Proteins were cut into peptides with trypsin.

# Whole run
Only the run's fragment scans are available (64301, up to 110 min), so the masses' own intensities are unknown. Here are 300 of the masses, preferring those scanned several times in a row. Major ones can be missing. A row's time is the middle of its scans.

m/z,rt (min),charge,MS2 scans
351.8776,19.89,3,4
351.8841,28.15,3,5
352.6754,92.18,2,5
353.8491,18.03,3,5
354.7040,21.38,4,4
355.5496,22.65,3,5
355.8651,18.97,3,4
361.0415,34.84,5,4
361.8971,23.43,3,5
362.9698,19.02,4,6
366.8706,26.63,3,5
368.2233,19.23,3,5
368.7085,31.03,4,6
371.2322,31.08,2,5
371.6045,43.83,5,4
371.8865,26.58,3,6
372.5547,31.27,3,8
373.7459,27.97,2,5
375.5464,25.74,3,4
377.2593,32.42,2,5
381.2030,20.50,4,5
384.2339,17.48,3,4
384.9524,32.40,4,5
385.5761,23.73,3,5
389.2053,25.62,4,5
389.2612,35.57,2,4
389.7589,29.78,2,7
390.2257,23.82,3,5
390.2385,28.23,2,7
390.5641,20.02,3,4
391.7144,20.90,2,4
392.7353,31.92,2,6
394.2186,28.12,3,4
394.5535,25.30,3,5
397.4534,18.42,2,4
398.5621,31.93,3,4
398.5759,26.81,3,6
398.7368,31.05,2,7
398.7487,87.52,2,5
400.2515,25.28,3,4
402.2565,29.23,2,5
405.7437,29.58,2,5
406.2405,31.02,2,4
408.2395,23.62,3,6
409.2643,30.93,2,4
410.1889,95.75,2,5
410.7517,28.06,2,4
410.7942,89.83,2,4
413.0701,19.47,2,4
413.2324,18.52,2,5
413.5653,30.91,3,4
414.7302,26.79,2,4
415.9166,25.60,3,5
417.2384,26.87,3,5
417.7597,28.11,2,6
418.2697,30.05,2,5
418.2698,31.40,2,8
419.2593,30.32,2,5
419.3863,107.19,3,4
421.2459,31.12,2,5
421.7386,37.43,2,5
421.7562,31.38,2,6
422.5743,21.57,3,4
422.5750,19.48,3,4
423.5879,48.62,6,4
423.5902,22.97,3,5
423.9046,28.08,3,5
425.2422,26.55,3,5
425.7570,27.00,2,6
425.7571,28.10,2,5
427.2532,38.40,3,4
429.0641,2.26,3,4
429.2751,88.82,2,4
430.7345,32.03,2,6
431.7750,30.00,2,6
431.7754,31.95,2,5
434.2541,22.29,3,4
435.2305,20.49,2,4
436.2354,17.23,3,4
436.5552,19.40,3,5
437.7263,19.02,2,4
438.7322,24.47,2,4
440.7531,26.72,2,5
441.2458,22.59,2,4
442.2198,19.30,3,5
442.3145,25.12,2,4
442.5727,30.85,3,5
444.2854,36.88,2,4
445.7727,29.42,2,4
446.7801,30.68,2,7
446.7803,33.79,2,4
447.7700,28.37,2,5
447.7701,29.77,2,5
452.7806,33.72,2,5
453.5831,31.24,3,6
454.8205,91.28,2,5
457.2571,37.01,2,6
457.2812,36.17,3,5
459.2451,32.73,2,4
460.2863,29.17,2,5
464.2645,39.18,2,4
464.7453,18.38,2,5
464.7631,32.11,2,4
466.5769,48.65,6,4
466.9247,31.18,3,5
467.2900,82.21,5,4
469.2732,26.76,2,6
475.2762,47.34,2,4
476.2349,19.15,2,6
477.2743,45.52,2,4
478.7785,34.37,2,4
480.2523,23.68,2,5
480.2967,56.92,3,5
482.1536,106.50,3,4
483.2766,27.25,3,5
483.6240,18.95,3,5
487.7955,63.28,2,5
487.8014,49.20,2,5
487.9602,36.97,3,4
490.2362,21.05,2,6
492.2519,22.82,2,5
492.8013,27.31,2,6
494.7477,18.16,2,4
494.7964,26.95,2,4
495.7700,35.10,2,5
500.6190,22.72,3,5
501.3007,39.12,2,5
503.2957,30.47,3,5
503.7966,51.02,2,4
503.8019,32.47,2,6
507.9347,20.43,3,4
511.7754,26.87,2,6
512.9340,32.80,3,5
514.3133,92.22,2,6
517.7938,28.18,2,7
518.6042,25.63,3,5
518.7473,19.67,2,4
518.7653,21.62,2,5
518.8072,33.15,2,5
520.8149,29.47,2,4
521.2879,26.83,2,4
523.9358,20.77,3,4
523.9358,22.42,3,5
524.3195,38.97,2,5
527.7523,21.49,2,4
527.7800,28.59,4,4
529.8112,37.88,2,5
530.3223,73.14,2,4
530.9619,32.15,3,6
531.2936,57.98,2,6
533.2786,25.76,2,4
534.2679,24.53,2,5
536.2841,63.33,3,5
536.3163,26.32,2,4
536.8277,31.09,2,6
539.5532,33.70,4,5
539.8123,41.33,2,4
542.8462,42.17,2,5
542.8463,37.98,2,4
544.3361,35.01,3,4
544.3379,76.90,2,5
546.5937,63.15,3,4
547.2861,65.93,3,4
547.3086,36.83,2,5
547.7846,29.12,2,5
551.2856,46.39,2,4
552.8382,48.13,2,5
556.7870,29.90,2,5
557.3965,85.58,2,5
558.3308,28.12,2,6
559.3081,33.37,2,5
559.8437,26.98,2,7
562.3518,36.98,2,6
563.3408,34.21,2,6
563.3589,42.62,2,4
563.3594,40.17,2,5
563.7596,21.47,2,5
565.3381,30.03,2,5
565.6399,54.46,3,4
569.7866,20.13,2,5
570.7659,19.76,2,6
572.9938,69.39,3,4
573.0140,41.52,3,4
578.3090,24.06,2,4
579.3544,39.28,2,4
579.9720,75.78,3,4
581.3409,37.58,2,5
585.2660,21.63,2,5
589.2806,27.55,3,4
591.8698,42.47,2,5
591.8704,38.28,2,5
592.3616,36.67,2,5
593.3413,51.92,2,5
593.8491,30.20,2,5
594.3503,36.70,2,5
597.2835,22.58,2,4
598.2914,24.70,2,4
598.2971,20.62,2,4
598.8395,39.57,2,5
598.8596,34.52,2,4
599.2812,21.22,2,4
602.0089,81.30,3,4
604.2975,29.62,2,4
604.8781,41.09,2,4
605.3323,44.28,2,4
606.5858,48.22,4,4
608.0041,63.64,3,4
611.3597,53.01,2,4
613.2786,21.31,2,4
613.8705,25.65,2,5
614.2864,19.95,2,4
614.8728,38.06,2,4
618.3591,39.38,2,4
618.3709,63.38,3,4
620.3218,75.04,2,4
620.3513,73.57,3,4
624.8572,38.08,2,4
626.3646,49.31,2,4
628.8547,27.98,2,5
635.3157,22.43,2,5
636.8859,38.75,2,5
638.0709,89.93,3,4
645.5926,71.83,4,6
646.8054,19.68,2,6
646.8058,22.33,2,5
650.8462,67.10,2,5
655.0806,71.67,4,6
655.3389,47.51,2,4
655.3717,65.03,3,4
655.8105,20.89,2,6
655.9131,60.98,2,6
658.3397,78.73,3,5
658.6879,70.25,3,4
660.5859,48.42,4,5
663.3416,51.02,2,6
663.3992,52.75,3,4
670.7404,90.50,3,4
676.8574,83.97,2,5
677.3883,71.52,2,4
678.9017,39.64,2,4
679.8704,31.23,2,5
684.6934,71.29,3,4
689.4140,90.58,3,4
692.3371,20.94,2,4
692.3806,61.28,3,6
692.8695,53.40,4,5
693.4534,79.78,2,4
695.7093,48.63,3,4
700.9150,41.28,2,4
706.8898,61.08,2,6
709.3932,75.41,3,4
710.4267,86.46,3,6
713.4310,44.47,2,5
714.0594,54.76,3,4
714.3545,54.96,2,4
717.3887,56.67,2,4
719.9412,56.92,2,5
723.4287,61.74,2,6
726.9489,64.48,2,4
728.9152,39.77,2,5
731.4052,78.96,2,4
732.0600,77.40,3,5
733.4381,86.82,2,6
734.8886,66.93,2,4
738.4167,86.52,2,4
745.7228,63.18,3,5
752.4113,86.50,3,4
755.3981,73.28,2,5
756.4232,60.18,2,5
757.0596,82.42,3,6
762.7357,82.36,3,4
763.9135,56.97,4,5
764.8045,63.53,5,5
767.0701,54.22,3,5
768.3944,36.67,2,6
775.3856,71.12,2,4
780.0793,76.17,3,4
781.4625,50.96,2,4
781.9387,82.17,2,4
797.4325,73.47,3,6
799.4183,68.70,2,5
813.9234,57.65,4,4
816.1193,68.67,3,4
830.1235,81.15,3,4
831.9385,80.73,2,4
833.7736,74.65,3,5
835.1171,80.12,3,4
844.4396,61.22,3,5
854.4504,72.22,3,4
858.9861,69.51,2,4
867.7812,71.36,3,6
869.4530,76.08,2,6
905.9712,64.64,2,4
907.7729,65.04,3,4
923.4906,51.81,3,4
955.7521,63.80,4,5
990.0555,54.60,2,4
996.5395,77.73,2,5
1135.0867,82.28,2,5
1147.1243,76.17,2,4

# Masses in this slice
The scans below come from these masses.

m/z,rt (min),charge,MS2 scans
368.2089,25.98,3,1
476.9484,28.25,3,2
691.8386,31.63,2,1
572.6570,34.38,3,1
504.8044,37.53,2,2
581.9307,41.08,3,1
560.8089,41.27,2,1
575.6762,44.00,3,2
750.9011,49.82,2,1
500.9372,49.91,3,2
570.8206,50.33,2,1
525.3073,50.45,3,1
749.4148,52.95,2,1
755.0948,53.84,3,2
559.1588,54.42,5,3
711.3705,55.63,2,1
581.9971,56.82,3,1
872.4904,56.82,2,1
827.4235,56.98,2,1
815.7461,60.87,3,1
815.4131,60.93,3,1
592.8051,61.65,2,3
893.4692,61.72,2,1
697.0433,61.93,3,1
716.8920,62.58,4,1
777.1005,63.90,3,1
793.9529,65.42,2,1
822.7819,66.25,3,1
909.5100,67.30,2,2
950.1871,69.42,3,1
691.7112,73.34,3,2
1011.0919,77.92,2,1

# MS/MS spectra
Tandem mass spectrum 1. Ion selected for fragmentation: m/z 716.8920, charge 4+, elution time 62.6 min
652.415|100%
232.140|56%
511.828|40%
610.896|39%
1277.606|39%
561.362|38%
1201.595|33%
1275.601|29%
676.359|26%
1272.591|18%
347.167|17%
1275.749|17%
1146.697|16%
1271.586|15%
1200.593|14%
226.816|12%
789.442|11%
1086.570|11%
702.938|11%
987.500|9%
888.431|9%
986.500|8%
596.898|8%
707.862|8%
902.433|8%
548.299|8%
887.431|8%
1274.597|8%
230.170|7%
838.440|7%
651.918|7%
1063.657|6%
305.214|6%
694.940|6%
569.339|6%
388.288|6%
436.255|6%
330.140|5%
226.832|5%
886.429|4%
Peaks accounted for:
whole tag	305.21
b3	548.30
y5-CH4SO	569.34
b4	676.36
b5	789.44
y8-CH4SO	838.44
y8	902.43
b7-NH3	987.50
y18-NH3²⁺	1086.57
First choice: [TMTpro]-AGDQIQSGVDAAIK[TMTpro]PGN[Deamidated]TLPM[Oxidation]R
Estimated probability: 0.25
Not ruled out: [TMTpro]-AGDQIQSGVDAAIK[TMTpro]P[Oxidation]GN[Deamidated]TLPMR 0.05; [TMTpro]-AGDQIQ[Deamidated]SGVDAAIK[TMTpro]PGNTLPM[Oxidation]R 0.05
These differ only in where the modification sits.

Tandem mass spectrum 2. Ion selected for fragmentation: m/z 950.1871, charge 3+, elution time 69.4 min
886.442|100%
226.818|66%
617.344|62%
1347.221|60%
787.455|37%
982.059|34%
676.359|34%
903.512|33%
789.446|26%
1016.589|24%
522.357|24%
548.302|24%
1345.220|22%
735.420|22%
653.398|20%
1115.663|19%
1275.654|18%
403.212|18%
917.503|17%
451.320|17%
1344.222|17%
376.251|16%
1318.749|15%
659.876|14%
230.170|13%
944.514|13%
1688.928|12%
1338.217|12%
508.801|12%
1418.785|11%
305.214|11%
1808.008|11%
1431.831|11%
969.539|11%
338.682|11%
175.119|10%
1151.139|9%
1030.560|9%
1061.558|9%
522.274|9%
Peaks accounted for:
y1	175.12
whole tag	305.21
b1	376.25
y3	403.21
b3	548.30
y5	617.34
y9²⁺	659.88
b4	676.36
y12²⁺	787.46
b5	789.45
y8	886.44
b6	917.50
precursor-NH3³⁺	944.51
b14²⁺	982.06
y17²⁺	1030.56
b8	1061.56
y19²⁺	1151.14
b10	1275.65
y9	1318.75
y10	1431.83
y13	1688.93
First choice: [TMTpro]-AGDQIQSGVDAAIK[TMTpro]PGN[Deamidated]TLPMR
Estimated probability: 0.98
Not ruled out: -

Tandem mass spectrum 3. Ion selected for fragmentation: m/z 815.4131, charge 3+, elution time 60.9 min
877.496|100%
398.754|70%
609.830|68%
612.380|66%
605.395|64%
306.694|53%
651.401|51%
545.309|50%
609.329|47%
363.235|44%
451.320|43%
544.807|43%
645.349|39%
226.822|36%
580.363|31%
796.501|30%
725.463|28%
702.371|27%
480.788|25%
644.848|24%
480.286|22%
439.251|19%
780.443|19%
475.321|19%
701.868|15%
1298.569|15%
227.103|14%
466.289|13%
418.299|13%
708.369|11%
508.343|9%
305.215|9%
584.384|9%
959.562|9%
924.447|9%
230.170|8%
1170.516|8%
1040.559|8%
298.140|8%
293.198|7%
Peaks accounted for:
whole tag	305.22
y1	451.32
y2	508.34
y3	605.40
b4	708.37
b6	924.45
b8	1170.52
b10	1298.57
First choice: [TMTpro]-GNMTSEMDGAIAYGHPGK[TMTpro]
Estimated probability: 0.90
Not ruled out: -
Likely also present: [TMTpro]-IGHIAYEEANYPEAEK[TMTpro], charge 3, m/z 814.77; its peaks: b2 475.32, y2 580.36, b3 612.38, y3 651.40, b4 725.46, y4 780.44, b5 796.50, y5 877.50, b6 959.56, y6 1040.56

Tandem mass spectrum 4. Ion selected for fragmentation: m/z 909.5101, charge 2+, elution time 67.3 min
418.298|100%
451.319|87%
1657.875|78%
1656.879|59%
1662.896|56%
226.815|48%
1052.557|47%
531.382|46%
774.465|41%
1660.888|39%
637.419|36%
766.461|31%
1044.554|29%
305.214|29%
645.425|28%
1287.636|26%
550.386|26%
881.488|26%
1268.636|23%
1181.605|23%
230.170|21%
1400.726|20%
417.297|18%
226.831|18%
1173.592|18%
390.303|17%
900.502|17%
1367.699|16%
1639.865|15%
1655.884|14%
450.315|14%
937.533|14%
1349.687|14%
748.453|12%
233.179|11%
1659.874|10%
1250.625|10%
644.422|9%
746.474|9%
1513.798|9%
Peaks accounted for:
whole tag	305.21
a1	390.30
b1	418.30
y1	451.32
b2	531.38
y2	550.39
y3	637.42
b3	645.43
a4	746.47
y4-H2O	748.45
y4	766.46
b4	774.47
y5	881.49
precursor-H2O²⁺	900.50
b5	937.53
y6	1044.55
b6	1052.56
y7	1173.59
b7	1181.61
b8-H2O	1250.63
b8	1268.64
y8	1287.64
b9-H2O	1349.69
b9	1367.70
y9	1400.73
First choice: [TMTpro]-LINEYDESVK[TMTpro]
Estimated probability: 0.99
Not ruled out: -

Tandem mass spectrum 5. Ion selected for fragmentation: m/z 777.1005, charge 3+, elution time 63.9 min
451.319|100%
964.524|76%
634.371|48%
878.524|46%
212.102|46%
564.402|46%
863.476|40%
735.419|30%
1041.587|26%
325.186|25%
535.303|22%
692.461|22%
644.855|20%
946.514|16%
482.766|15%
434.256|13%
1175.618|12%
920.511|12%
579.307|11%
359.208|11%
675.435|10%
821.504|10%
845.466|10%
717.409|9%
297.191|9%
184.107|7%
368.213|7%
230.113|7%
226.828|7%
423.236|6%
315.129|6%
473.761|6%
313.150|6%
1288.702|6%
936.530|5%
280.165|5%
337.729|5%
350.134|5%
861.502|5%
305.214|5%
Peaks accounted for:
int(PN-CO)	184.11
int(PN)	212.10
int(TQ)	230.11
whole tag	305.21
int(TPN)	313.15
int(GEQ)	315.13
int(PNI)	325.19
int(YGE)	350.13
b1	434.26
y1	451.32
b2	535.30
y2	564.40
b3	634.37
y3-NH3	675.44
y3	692.46
b4-H2O	717.41
b4	735.42
y4	821.50
b5-H2O	845.47
y5-NH3	861.50
b5	863.48
y5	878.52
a6	936.53
b6-H2O	946.51
b6	964.52
y6	1041.59
b8	1175.62
b9	1288.70
First choice: [TMTpro]-ETVTQTPNIYGEQIK[TMTpro]
Estimated probability: 0.99
Not ruled out: -

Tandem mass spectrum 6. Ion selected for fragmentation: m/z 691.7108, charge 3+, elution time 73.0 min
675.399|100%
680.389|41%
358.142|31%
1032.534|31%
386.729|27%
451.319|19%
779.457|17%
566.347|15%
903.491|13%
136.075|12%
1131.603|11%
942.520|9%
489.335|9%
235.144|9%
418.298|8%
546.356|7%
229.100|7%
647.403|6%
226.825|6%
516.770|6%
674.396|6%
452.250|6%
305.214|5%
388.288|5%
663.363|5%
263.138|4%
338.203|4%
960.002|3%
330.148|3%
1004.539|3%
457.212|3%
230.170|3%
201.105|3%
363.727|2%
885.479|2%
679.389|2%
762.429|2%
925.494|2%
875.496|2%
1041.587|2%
Peaks accounted for:
Y immonium	136.08
int(PM-CO)	201.11
int(PM)	229.10
int(VY-CO)	235.14
int(VY)	263.14
whole tag	305.21
int(EPM)	358.14
b1	418.30
y1	451.32
int(PMEV)	457.21
b2	489.34
b3	546.36
y2	566.35
a4	647.40
y3-NH3	663.36
b4	675.40
y3	680.39
y4-NH3	762.43
y4	779.46
a6	875.50
b6-H2O	885.48
b6	903.49
y5-NH3	925.49
y5	942.52
a7	1004.54
b7	1032.53
y6	1041.59
b8	1131.60
First choice: [TMTpro]-LAGEPMEVYVNDK[TMTpro]
Estimated probability: 0.99
Not ruled out: -

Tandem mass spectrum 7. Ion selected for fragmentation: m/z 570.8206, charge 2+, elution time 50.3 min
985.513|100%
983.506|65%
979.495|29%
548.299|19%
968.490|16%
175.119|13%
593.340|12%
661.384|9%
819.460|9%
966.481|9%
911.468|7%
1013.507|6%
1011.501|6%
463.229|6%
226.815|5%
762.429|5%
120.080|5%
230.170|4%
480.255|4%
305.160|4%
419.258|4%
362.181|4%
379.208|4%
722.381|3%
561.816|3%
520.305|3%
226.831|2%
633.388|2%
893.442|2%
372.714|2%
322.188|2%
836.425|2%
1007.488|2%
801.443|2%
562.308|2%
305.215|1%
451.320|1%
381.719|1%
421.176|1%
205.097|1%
Peaks accounted for:
F immonium	120.08
y1	175.12
y2-NH3	305.16
whole tag	305.22
y2	322.19
y3-NH3	362.18
y3	379.21
b1	419.26
y4-NH3	463.23
y4	480.26
a2	520.31
b2	548.30
precursor-H2O²⁺	561.82
precursor-NH3²⁺	562.31
y5	593.34
a3	633.39
b3	661.38
y6	722.38
b4	762.43
b5-H2O	801.44
b5	819.46
First choice: [TMTpro]-NEITGFR
Estimated probability: 0.99
Not ruled out: -

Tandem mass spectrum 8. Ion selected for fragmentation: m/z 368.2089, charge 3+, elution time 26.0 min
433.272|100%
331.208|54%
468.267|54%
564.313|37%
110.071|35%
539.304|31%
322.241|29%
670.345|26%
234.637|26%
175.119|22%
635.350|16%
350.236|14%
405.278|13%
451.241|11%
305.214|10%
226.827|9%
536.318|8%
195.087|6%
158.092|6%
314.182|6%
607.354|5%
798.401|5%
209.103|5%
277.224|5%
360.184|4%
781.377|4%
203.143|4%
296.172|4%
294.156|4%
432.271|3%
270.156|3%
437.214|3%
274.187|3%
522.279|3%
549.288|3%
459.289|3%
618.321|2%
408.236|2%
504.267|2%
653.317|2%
Peaks accounted for:
H immonium	110.07
y1-NH3	158.09
y1	175.12
int(HG)	195.09
int(AH)	209.10
y4²⁺	234.64
y5²⁺	270.16
y2	274.19
int(HGV)	294.16
whole tag	305.21
y3-NH3	314.18
y3	331.21
a1	405.28
b1	433.27
y4-NH3	451.24
y4	468.27
y5-NH3	522.28
a2	536.32
y5	539.30
b2	564.31
a3	607.35
b3-NH3	618.32
b3	635.35
y6-NH3	653.32
y6	670.35
First choice: [TMTpro]-QMAHGVR
Estimated probability: 0.99
Not ruled out: -

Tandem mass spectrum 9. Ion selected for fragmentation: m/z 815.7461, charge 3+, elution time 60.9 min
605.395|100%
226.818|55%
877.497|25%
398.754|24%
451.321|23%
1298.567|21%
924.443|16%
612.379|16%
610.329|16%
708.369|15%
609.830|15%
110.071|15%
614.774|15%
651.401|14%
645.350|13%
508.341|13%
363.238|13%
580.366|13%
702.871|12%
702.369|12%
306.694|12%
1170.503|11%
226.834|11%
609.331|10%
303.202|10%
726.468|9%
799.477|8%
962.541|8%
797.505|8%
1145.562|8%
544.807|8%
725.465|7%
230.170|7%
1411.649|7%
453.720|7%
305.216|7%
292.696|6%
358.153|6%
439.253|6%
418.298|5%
Peaks accounted for:
H immonium	110.07
y3²⁺	303.20
whole tag	305.22
int(YGH)	358.15
y1	451.32
y2	508.34
y3	605.40
b4	708.37
y5	799.48
b6	924.44
y6	962.54
b8	1170.50
b10	1298.57
b11	1411.65
First choice: [TMTpro]-GNMTSEMDGAIAYGHPGK[TMTpro] selected as M+1
Estimated probability: 0.99
Not ruled out: -

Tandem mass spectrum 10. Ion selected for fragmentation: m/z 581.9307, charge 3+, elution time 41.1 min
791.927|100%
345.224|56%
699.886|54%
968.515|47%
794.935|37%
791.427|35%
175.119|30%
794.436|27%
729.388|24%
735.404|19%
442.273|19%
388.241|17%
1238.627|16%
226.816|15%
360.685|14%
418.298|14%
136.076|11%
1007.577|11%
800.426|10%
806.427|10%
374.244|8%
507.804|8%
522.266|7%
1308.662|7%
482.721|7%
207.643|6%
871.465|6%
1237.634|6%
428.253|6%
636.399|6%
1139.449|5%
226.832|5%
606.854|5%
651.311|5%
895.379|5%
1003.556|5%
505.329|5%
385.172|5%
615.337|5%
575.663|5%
Peaks accounted for:
Y immonium	136.08
y1	175.12
b3²⁺	360.69
b1	442.27
b5²⁺	482.72
y4	522.27
y5	651.31
y7	895.38
y9	1139.45
First choice: [TMTpro]-HYDEDEEFAER
Estimated probability: 0.99
Not ruled out: -
Likely also present: [TMTpro]-ISNRPAAPTADAVR, charge 3, m/z 581.67; its peaks: y3 345.22, b2 505.33, y7 729.39, y8 800.43, y9 871.47, y10 968.52

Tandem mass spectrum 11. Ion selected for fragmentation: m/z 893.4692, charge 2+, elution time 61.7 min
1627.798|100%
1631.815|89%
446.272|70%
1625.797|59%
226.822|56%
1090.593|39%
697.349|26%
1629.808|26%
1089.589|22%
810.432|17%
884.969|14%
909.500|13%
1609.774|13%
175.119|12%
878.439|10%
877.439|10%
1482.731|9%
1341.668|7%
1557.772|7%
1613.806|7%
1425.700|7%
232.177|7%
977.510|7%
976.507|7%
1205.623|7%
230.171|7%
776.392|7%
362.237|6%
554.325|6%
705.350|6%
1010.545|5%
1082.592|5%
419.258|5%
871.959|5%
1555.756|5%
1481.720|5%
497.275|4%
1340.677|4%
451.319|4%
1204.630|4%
Peaks accounted for:
y1	175.12
b1	362.24
b2	419.26
y4	446.27
a3	554.33
b4	697.35
y7	705.35
y8	776.39
b5	810.43
y9	877.44
y9 13C	878.44
b6	909.50
y10	976.51
y10 13C	977.51
b7	1010.55
y11	1089.59
y12	1204.63
b11	1340.68
First choice: [TMTpro]-GGYDLVTASGDASLR
Estimated probability: 0.99
Not ruled out: -

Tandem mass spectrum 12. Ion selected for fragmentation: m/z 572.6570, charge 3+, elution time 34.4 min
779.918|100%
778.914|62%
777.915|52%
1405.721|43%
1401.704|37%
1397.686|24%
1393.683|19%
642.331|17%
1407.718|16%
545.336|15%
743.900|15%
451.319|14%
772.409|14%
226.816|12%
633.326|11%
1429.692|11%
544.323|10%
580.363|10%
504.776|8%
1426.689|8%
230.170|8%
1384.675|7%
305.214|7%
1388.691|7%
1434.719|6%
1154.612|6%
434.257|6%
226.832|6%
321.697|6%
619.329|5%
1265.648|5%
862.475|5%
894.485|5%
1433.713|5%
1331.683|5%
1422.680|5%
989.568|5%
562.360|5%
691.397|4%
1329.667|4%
Peaks accounted for:
whole tag	305.21
b3-NH3²⁺	321.70
y1	451.32
b6²⁺	504.78
b2-NH3	545.34
b2	562.36
y2	580.36
b8²⁺	633.33
y3-NH3	691.40
b5-NH3	862.48
y5	894.49
y7	1154.61
b8	1265.65
First choice: [TMTpro]-TRPYGEQEK[TMTpro]
Estimated probability: 0.99
Not ruled out: -

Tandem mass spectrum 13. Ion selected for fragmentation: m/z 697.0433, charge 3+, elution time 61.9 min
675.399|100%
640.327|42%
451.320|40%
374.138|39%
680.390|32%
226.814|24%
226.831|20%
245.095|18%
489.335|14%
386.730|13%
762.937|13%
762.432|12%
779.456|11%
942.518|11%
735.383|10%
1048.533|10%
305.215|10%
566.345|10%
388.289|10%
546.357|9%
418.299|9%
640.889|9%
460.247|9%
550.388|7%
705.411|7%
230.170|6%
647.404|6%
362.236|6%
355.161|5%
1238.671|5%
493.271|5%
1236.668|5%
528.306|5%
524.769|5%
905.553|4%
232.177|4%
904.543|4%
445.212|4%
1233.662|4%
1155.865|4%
Compared with scan 6, this peptide measures about 16.00 Da heavier. Shared peaks include that scan's b2, b3, b4, y1, y2, y3, y4 and y5. Shifted by that mass: scan 6's b7 to 1048.53.
Peaks accounted for:
int(PM[Oxidation])	245.10
whole tag	305.22
int(AGEP)	355.16
int(EPM[Oxidation])	374.14
b1	418.30
y1	451.32
b2	489.34
b3	546.36
y2	566.35
a4	647.40
b4	675.40
y3	680.39
y4-NH3	762.43
y4	779.46
y5	942.52
b7	1048.53
First choice: [TMTpro]-LAGEPM[Oxidation]EVYVNDK[TMTpro]
Estimated probability: 0.99
Not ruled out: -

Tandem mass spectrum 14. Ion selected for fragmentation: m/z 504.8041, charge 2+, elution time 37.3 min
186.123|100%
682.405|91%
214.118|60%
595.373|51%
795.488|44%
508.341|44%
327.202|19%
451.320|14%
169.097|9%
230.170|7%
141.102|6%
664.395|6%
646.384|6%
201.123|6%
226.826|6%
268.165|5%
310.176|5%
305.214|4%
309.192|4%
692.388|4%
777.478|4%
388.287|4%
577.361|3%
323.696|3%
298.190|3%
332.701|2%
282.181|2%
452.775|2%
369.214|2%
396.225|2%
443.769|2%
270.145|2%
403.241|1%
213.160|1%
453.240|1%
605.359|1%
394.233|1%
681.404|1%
Peaks accounted for:
a2	186.12
int(LS)	201.12
int(VL)	213.16
b2	214.12
whole tag	305.21
b3-H2O	309.19
b3-NH3	310.18
b3	327.20
y4-H2O²⁺	332.70
b4-H2O	396.23
y1	451.32
y2	508.34
y3-H2O	577.36
y3	595.37
y4-H2O	664.40
y4	682.41
y5-H2O	777.48
y5	795.49
First choice: NVLSSGK[TMTpro]
Estimated probability: 0.99
Not ruled out: -

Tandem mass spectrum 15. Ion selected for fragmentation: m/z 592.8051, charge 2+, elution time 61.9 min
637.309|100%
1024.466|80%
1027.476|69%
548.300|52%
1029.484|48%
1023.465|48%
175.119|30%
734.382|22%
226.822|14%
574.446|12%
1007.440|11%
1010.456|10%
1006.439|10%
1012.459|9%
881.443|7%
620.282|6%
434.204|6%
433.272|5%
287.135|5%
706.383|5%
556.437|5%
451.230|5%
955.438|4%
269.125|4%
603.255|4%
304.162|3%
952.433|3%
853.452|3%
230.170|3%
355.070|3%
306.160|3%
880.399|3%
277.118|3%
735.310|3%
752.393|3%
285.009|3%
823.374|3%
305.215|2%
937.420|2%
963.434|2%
Peaks accounted for:
y1	175.12
int(FE)	277.12
y2-NH3	287.14
y2	304.16
whole tag	305.22
b2	433.27
y3-NH3	434.20
y3	451.23
b3	548.30
y4-NH3	620.28
y4	637.31
a4	706.38
b4	734.38
y5-NH3	735.31
y6	823.37
a5	853.45
b5	881.44
First choice: [TMTpro]-GADWFER
Estimated probability: 0.99
Not ruled out: -

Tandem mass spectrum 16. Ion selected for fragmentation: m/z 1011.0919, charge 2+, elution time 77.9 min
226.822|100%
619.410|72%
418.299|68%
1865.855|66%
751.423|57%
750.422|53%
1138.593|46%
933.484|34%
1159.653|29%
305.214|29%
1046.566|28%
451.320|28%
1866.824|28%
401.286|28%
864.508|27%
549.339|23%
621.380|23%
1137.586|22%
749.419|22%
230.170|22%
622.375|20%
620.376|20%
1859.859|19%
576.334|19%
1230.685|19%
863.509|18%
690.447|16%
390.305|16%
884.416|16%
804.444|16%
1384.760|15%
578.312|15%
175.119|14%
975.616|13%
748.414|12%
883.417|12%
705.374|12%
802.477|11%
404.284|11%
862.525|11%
Peaks accounted for:
whole tag	305.21
b1	404.28
y1	451.32
b3	576.33
y3	619.41
y4	690.45
b4	705.37
b5	804.44
y6	862.53
b6	933.48
y7	975.62
b7	1046.57
b8	1159.65
b9	1230.69
b11-H2O	1384.76
First choice: [TMTpro]-VGDEVEILATAPAK[TMTpro]
Estimated probability: 0.99
Not ruled out: -

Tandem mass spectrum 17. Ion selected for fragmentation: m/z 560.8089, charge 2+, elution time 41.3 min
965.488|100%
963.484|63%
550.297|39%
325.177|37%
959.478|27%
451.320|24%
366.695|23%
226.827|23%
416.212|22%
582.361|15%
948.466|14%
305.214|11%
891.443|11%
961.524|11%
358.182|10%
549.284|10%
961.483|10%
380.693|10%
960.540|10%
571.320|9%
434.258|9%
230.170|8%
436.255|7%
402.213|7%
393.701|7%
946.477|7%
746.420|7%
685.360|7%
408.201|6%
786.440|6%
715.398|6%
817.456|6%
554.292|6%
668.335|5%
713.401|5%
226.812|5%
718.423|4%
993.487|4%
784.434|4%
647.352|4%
Peaks accounted for:
whole tag	305.21
b1	436.26
b2	550.30
y5-NH3	554.29
y5	571.32
b3	647.35
y6-NH3	668.34
y6	685.36
a4	718.42
b4	746.42
b5	817.46
First choice: [TMTpro]-MNPVAER
Estimated probability: 0.90
Not ruled out: -

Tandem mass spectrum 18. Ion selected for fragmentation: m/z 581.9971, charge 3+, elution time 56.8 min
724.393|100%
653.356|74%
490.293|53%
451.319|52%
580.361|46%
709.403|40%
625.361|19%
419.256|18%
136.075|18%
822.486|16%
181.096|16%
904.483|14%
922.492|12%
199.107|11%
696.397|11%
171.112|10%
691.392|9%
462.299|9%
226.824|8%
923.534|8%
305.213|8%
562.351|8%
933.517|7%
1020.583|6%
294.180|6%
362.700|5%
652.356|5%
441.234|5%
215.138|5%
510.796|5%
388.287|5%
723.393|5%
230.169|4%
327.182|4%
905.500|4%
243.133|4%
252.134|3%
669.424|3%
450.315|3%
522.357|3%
Peaks accounted for:
Y immonium	136.08
int(PT-CO)	171.11
int(PT-H2O)	181.10
int(PT)	199.11
int(TL)	215.14
int(LE)	243.13
whole tag	305.21
b1	419.26
int(PTLE)	441.23
y1	451.32
a2	462.30
b2	490.29
y6²⁺	510.80
y2-H2O	562.35
y2	580.36
a3	625.36
b3	653.36
y3-H2O	691.39
a4	696.40
y3	709.40
b4	724.39
y4	822.49
b6-H2O	904.48
b6	922.49
y5	923.53
y6	1020.58
First choice: [TMTpro]-NAYAPTLEEK[TMTpro]
Estimated probability: 0.99
Not ruled out: -

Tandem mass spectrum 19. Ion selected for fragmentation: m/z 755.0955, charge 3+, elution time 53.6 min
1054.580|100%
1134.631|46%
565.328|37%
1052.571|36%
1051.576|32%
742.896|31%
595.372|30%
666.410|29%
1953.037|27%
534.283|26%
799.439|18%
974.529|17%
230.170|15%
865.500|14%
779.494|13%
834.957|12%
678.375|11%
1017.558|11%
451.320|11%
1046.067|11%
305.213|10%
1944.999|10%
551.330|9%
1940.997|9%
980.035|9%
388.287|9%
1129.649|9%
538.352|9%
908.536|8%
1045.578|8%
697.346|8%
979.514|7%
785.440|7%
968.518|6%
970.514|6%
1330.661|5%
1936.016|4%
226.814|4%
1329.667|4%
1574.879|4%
Peaks accounted for:
whole tag	305.21
y1	451.32
b3	534.28
y2	538.35
b5²⁺	565.33
y3	595.37
y4	666.41
b7²⁺	678.38
b4	697.35
b8²⁺	742.90
y5	779.49
b9²⁺	799.44
b10²⁺	834.96
y10²⁺	865.50
y6	908.54
b5	1129.65
y8	1134.63
First choice: [TMTpro]-GGDYK[TMTpro]PEEIAGSK[TMTpro]
Estimated probability: 0.99
Not ruled out: -

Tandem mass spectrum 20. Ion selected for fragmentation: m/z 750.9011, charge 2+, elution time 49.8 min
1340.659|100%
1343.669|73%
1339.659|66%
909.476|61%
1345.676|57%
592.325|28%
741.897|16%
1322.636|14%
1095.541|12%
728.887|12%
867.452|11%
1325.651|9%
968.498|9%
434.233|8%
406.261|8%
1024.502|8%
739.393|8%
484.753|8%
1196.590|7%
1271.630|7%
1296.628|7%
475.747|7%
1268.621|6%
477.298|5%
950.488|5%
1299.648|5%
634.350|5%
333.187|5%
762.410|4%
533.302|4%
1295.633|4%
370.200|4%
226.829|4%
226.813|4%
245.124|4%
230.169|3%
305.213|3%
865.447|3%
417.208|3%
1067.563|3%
Peaks accounted for:
y2-NH3	245.12
whole tag	305.21
y3	333.19
b1	406.26
y4-NH3	417.21
y4	434.23
b2	477.30
y5	533.30
b3	592.33
y6	634.35
b4	739.39
precursor-H2O²⁺	741.90
y7	762.41
b5	867.45
y8	909.48
b6-H2O	950.49
b6	968.50
y9	1024.50
b7	1067.56
y10	1095.54
First choice: [TMTpro]-TADFQTVTASR
Estimated probability: 0.99
Not ruled out: -

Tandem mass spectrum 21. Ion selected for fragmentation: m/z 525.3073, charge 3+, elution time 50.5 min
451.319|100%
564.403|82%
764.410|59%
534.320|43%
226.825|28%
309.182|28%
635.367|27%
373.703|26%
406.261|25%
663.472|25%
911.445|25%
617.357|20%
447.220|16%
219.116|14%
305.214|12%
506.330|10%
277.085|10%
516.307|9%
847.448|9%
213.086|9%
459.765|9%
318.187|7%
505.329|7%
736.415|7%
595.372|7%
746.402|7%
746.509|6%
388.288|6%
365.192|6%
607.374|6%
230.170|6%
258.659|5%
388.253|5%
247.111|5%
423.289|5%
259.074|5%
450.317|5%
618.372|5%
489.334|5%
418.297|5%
Peaks accounted for:
int(M[Oxidation]V-CO)	219.12
int(M[Oxidation]V)	247.11
int(EM[Oxidation]-H2O)	259.07
int(EM[Oxidation])	277.09
whole tag	305.21
b1	406.26
y1	451.32
a2	506.33
b2-H2O	516.31
b2	534.32
y2	564.40
a3	607.37
b3-H2O	617.36
b3	635.37
y3	663.47
a4	736.42
b4-H2O	746.40
y4-CH4SO	746.51
b4	764.41
b5-CH4SO	847.45
b5	911.45
First choice: [TMTpro]-TQTEM[Oxidation]VLK[TMTpro]
Estimated probability: 0.99
Not ruled out: -

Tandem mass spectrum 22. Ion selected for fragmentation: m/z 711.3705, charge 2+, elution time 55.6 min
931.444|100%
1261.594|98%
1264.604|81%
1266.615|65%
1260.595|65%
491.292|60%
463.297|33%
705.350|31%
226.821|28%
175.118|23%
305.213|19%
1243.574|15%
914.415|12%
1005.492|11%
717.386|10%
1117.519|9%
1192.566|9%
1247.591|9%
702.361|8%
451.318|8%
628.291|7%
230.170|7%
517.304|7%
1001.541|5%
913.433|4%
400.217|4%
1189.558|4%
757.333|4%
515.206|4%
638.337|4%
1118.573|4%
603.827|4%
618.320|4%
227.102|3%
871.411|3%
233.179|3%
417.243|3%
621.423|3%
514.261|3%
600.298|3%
Peaks accounted for:
y1	175.12
whole tag	305.21
y3-NH3	400.22
y3	417.24
a1	463.30
b1	491.29
y4-NH3	514.26
int(PESSN)	515.21
y5	618.32
int(PESSNL)	628.29
precursor-H2O²⁺	702.36
y6	705.35
b3	717.39
y8-H2O	913.43
y8-NH3	914.42
y8	931.44
b6	1005.49
b7	1118.57
First choice: [TMTpro]-WPESSNLER
Estimated probability: 0.99
Not ruled out: -

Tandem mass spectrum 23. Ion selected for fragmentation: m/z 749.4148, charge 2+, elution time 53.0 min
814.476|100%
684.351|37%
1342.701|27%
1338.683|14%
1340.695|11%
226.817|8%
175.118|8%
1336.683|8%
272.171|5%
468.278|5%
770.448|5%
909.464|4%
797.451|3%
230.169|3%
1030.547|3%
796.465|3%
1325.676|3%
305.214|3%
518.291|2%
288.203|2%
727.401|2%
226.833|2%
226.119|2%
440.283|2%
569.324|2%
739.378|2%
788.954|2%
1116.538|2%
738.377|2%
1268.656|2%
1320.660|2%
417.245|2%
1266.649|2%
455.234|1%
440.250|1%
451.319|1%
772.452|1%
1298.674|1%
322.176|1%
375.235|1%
Peaks accounted for:
y1	175.12
int(PQ)	226.12
whole tag	305.21
y3	375.24
int(PQLT)	440.25
a1	440.28
b1	468.28
b2	569.32
b3	684.35
y7-H2O	796.47
y7-NH3	797.45
y7	814.48
b5	909.46
y9	1030.55
First choice: [TMTpro]-YTDPQLTTVR
Estimated probability: 0.99
Not ruled out: -

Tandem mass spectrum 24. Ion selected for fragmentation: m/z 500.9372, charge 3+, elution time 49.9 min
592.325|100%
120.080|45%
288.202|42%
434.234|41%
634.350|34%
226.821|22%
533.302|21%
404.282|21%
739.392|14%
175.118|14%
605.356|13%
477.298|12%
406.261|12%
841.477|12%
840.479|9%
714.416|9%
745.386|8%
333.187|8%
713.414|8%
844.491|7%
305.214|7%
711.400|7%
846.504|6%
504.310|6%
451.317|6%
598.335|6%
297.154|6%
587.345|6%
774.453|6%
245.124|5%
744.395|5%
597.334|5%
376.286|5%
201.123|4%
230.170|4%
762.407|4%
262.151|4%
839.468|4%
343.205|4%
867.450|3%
Same neutral mass as scan 20, at another charge and at about the same time. Shared peaks include that scan's b3, b4, b5, y3, y4, y5, y6 and y7.
Peaks accounted for:
F immonium	120.08
y1	175.12
int(TV)	201.12
y2-NH3	245.12
y2	262.15
whole tag	305.21
y3	333.19
b1	406.26
y4	434.23
b2	477.30
y5	533.30
b3	592.33
y6	634.35
a4	711.40
b4	739.39
y7-H2O	744.40
y7-NH3	745.39
y7	762.41
b5	867.45
First choice: [TMTpro]-TADFQTVTASR
Estimated probability: 0.99
Not ruled out: -

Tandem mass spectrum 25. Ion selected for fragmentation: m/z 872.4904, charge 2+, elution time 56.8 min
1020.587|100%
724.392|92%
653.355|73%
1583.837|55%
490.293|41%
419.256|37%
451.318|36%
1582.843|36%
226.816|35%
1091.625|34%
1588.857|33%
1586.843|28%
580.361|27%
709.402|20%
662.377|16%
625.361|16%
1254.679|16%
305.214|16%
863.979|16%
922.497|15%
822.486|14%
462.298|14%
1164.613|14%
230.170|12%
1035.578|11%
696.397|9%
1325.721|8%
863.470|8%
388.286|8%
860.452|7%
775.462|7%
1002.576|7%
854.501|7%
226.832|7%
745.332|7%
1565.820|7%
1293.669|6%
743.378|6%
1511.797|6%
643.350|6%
Same neutral mass as scan 18, at another charge and at about the same time. Recurring here: that scan's b3, b4, b6, y1, y2, y3, y4 and y6.
Peaks accounted for:
whole tag	305.21
b1	419.26
y1	451.32
a2	462.30
b2	490.29
y2	580.36
a3	625.36
b3	653.36
a4	696.40
y3	709.40
b4	724.39
y4	822.49
precursor-NH3²⁺	863.98
b6	922.50
y6-H2O	1002.58
y6	1020.59
b7	1035.58
y7	1091.63
b8	1164.61
y8	1254.68
b9	1293.67
y9	1325.72
First choice: [TMTpro]-NAYAPTLEEK[TMTpro]
Estimated probability: 0.99
Not ruled out: -

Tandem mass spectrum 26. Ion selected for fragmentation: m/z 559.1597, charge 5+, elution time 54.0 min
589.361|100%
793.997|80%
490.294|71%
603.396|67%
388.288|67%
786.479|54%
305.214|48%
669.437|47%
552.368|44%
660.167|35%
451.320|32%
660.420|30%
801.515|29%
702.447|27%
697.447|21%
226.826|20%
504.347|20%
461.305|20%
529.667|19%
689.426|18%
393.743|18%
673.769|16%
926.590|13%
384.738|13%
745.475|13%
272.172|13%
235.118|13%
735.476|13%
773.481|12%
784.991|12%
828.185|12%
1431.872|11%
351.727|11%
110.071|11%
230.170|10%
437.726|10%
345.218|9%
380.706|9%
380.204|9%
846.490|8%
Peaks accounted for:
H immonium	110.07
int(PH)	235.12
whole tag	305.21
y3²⁺	345.22
y4-H2O²⁺	384.74
y4²⁺	393.74
y1	451.32
b2	490.29
int(AK[TMTpro])	504.35
y9³⁺	529.67
y2	552.37
b3	589.36
b6²⁺	603.40
b11³⁺	669.44
y10³⁺	673.77
y3	689.43
y11³⁺	697.45
b4	702.45
y8²⁺	745.48
b5	773.48
y9-H2O²⁺	784.99
y4	786.48
y9²⁺	794.00
int(PGTIK[TMTpro])	801.52
First choice: [TMTpro]-GQVLAK[TMTpro]PGTIK[TMTpro]PHTK[TMTpro]
Estimated probability: 0.99
Not ruled out: -

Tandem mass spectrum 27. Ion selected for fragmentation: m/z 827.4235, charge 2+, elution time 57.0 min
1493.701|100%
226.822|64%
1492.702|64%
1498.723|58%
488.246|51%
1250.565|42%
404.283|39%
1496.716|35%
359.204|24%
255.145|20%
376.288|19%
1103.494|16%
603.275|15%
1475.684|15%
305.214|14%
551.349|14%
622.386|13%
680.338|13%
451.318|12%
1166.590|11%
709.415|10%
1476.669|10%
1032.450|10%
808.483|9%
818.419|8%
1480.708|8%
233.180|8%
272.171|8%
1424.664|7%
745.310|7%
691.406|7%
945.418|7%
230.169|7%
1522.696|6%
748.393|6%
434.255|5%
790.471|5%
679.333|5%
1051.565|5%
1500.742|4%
Peaks accounted for:
y2-NH3	255.15
y2	272.17
whole tag	305.21
y3	359.20
a1	376.29
b1	404.28
y4	488.25
b2	551.35
y5	603.28
b3	622.39
b4-H2O	691.41
b4	709.42
b5-H2O	790.47
b5	808.48
precursor-H2O²⁺	818.42
y8	945.42
y9	1032.45
b7	1051.57
y10	1103.49
b8	1166.59
y11	1250.57
First choice: [TMTpro]-VFASVNEDESPR
Estimated probability: 0.99
Not ruled out: -

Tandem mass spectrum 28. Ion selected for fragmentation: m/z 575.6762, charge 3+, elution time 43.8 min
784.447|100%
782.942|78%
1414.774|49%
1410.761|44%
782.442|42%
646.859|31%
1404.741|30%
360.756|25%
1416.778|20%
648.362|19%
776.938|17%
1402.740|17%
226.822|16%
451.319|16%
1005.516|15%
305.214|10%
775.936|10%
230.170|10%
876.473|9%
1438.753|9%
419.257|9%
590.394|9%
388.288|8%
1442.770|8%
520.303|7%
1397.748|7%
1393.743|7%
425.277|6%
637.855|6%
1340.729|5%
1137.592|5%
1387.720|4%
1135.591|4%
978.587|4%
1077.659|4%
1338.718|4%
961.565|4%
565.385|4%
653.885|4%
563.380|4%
Peaks accounted for:
whole tag	305.21
y3²⁺	360.76
b1	419.26
y4²⁺	425.28
y1	451.32
b2	520.30
y2-NH3	590.39
b8²⁺	637.86
b3	648.36
y8²⁺	653.89
b5	876.47
y5-NH3	961.57
y5	978.59
b6	1005.52
y6	1077.66
First choice: [TMTpro]-NTQVEEIRK[TMTpro]
Estimated probability: 0.99
Not ruled out: -

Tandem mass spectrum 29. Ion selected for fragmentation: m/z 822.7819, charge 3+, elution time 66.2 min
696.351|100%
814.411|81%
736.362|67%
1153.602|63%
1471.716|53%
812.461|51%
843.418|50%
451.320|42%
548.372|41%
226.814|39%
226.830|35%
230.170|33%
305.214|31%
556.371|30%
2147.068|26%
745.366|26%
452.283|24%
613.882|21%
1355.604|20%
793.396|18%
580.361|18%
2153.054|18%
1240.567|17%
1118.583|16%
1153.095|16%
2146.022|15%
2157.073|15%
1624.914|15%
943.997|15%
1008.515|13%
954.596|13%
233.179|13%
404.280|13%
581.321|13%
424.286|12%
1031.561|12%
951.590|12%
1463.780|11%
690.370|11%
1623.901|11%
Peaks accounted for:
whole tag	305.21
a1	424.29
y1	451.32
b1	452.28
y4²⁺	556.37
y2	580.36
b2	581.32
y5²⁺	613.88
b3	696.35
y9²⁺	812.46
b4	843.42
b11²⁺	944.00
b12²⁺	1008.52
b8	1240.57
b9	1355.60
y9	1623.90
y9 13C	1624.91
First choice: [TMTpro]-FEDFPGQDDVK[TMTpro]EK[TMTpro]
Estimated probability: 0.99
Not ruled out: -

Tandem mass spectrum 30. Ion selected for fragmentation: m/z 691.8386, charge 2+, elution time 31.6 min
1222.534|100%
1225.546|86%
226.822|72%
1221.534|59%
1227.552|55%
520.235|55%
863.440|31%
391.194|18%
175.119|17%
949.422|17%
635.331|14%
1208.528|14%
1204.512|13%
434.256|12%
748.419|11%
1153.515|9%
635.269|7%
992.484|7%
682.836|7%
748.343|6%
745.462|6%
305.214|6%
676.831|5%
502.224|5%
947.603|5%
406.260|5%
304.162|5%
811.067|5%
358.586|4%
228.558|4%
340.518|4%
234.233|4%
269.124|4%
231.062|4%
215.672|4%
Peaks accounted for:
y1	175.12
y2	304.16
whole tag	305.21
y3	391.19
a1	406.26
b1	434.26
y4-H2O	502.22
y4	520.24
y5	635.27
b3	635.33
precursor-H2O²⁺	682.84
y6	748.34
b4	748.42
b5	863.44
y8	949.42
b6	992.48
First choice: [TMTpro]-ESNLDESER
Estimated probability: 0.99
Not ruled out: -

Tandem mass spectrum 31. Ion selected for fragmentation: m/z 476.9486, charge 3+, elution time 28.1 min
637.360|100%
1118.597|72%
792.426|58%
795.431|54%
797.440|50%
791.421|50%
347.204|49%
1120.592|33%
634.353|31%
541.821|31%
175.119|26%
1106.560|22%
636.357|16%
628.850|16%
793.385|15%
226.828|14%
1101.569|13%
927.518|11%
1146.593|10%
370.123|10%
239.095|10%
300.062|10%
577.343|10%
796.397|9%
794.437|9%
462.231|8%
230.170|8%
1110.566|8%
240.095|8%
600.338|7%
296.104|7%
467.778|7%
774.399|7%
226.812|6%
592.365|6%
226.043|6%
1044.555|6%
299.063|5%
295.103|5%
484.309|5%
Peaks accounted for:
y1	175.12
y3	347.20
y4	462.23
b3²⁺	484.31
b4²⁺	541.82
b5²⁺	577.34
First choice: [TMTpro]-TK[TMTpro]EDATR
Estimated probability: 0.95
Not ruled out: -

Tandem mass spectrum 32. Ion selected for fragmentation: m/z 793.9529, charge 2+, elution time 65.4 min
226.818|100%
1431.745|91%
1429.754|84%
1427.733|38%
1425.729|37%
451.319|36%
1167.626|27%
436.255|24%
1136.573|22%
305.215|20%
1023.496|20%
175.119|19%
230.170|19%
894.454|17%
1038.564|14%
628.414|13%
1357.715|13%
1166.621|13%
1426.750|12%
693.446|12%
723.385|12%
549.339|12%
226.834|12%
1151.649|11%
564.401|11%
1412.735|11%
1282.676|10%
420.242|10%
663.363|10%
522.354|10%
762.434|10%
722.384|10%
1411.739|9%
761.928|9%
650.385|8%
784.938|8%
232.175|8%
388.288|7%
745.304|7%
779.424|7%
Peaks accounted for:
whole tag	305.22
b1	436.26
y1	451.32
b2	549.34
y2	564.40
b3	650.39
y3	693.45
b4	779.42
precursor-H2O²⁺	784.94
b5	894.45
b6	1023.50
y6	1038.56
b7	1136.57
y7	1151.65
First choice: [TMTpro]-MLTEDQ[Deamidated]IK[TMTpro]
Estimated probability: 0.99
Not ruled out: -

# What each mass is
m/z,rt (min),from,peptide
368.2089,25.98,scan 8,[TMTpro]-QMAHGVR
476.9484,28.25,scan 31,[TMTpro]-TK[TMTpro]EDATR
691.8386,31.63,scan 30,[TMTpro]-ESNLDESER
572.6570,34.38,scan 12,[TMTpro]-TRPYGEQEK[TMTpro]
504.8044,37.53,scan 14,NVLSSGK[TMTpro]
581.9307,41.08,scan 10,[TMTpro]-HYDEDEEFAER
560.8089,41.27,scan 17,[TMTpro]-MNPVAER
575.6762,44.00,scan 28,[TMTpro]-NTQVEEIRK[TMTpro]
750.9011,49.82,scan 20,[TMTpro]-TADFQTVTASR
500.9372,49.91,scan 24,[TMTpro]-TADFQTVTASR
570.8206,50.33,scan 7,[TMTpro]-NEITGFR
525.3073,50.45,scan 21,[TMTpro]-TQTEM[Oxidation]VLK[TMTpro]
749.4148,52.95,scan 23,[TMTpro]-YTDPQLTTVR
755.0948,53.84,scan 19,[TMTpro]-GGDYK[TMTpro]PEEIAGSK[TMTpro]
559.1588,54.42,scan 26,[TMTpro]-GQVLAK[TMTpro]PGTIK[TMTpro]PHTK[TMTpro]
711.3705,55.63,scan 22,[TMTpro]-WPESSNLER
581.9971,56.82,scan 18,[TMTpro]-NAYAPTLEEK[TMTpro]
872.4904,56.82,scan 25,[TMTpro]-NAYAPTLEEK[TMTpro]
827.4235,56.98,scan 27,[TMTpro]-VFASVNEDESPR
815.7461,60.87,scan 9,[TMTpro]-GNMTSEMDGAIAYGHPGK[TMTpro] selected as M+1
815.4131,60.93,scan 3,[TMTpro]-GNMTSEMDGAIAYGHPGK[TMTpro]
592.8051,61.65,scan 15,[TMTpro]-GADWFER
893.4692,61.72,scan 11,[TMTpro]-GGYDLVTASGDASLR
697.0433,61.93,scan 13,[TMTpro]-LAGEPM[Oxidation]EVYVNDK[TMTpro]
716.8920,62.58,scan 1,[TMTpro]-AGDQIQSGVDAAIK[TMTpro]PGN[Deamidated]TLPM[Oxidation]R (only a guess)
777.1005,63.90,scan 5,[TMTpro]-ETVTQTPNIYGEQIK[TMTpro]
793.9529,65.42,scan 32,[TMTpro]-MLTEDQ[Deamidated]IK[TMTpro]
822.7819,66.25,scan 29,[TMTpro]-FEDFPGQDDVK[TMTpro]EK[TMTpro]
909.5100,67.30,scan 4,[TMTpro]-LINEYDESVK[TMTpro]
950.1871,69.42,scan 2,[TMTpro]-AGDQIQSGVDAAIK[TMTpro]PGN[Deamidated]TLPMR
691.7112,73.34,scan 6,[TMTpro]-LAGEPMEVYVNDK[TMTpro]
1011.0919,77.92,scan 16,[TMTpro]-VGDEVEILATAPAK[TMTpro]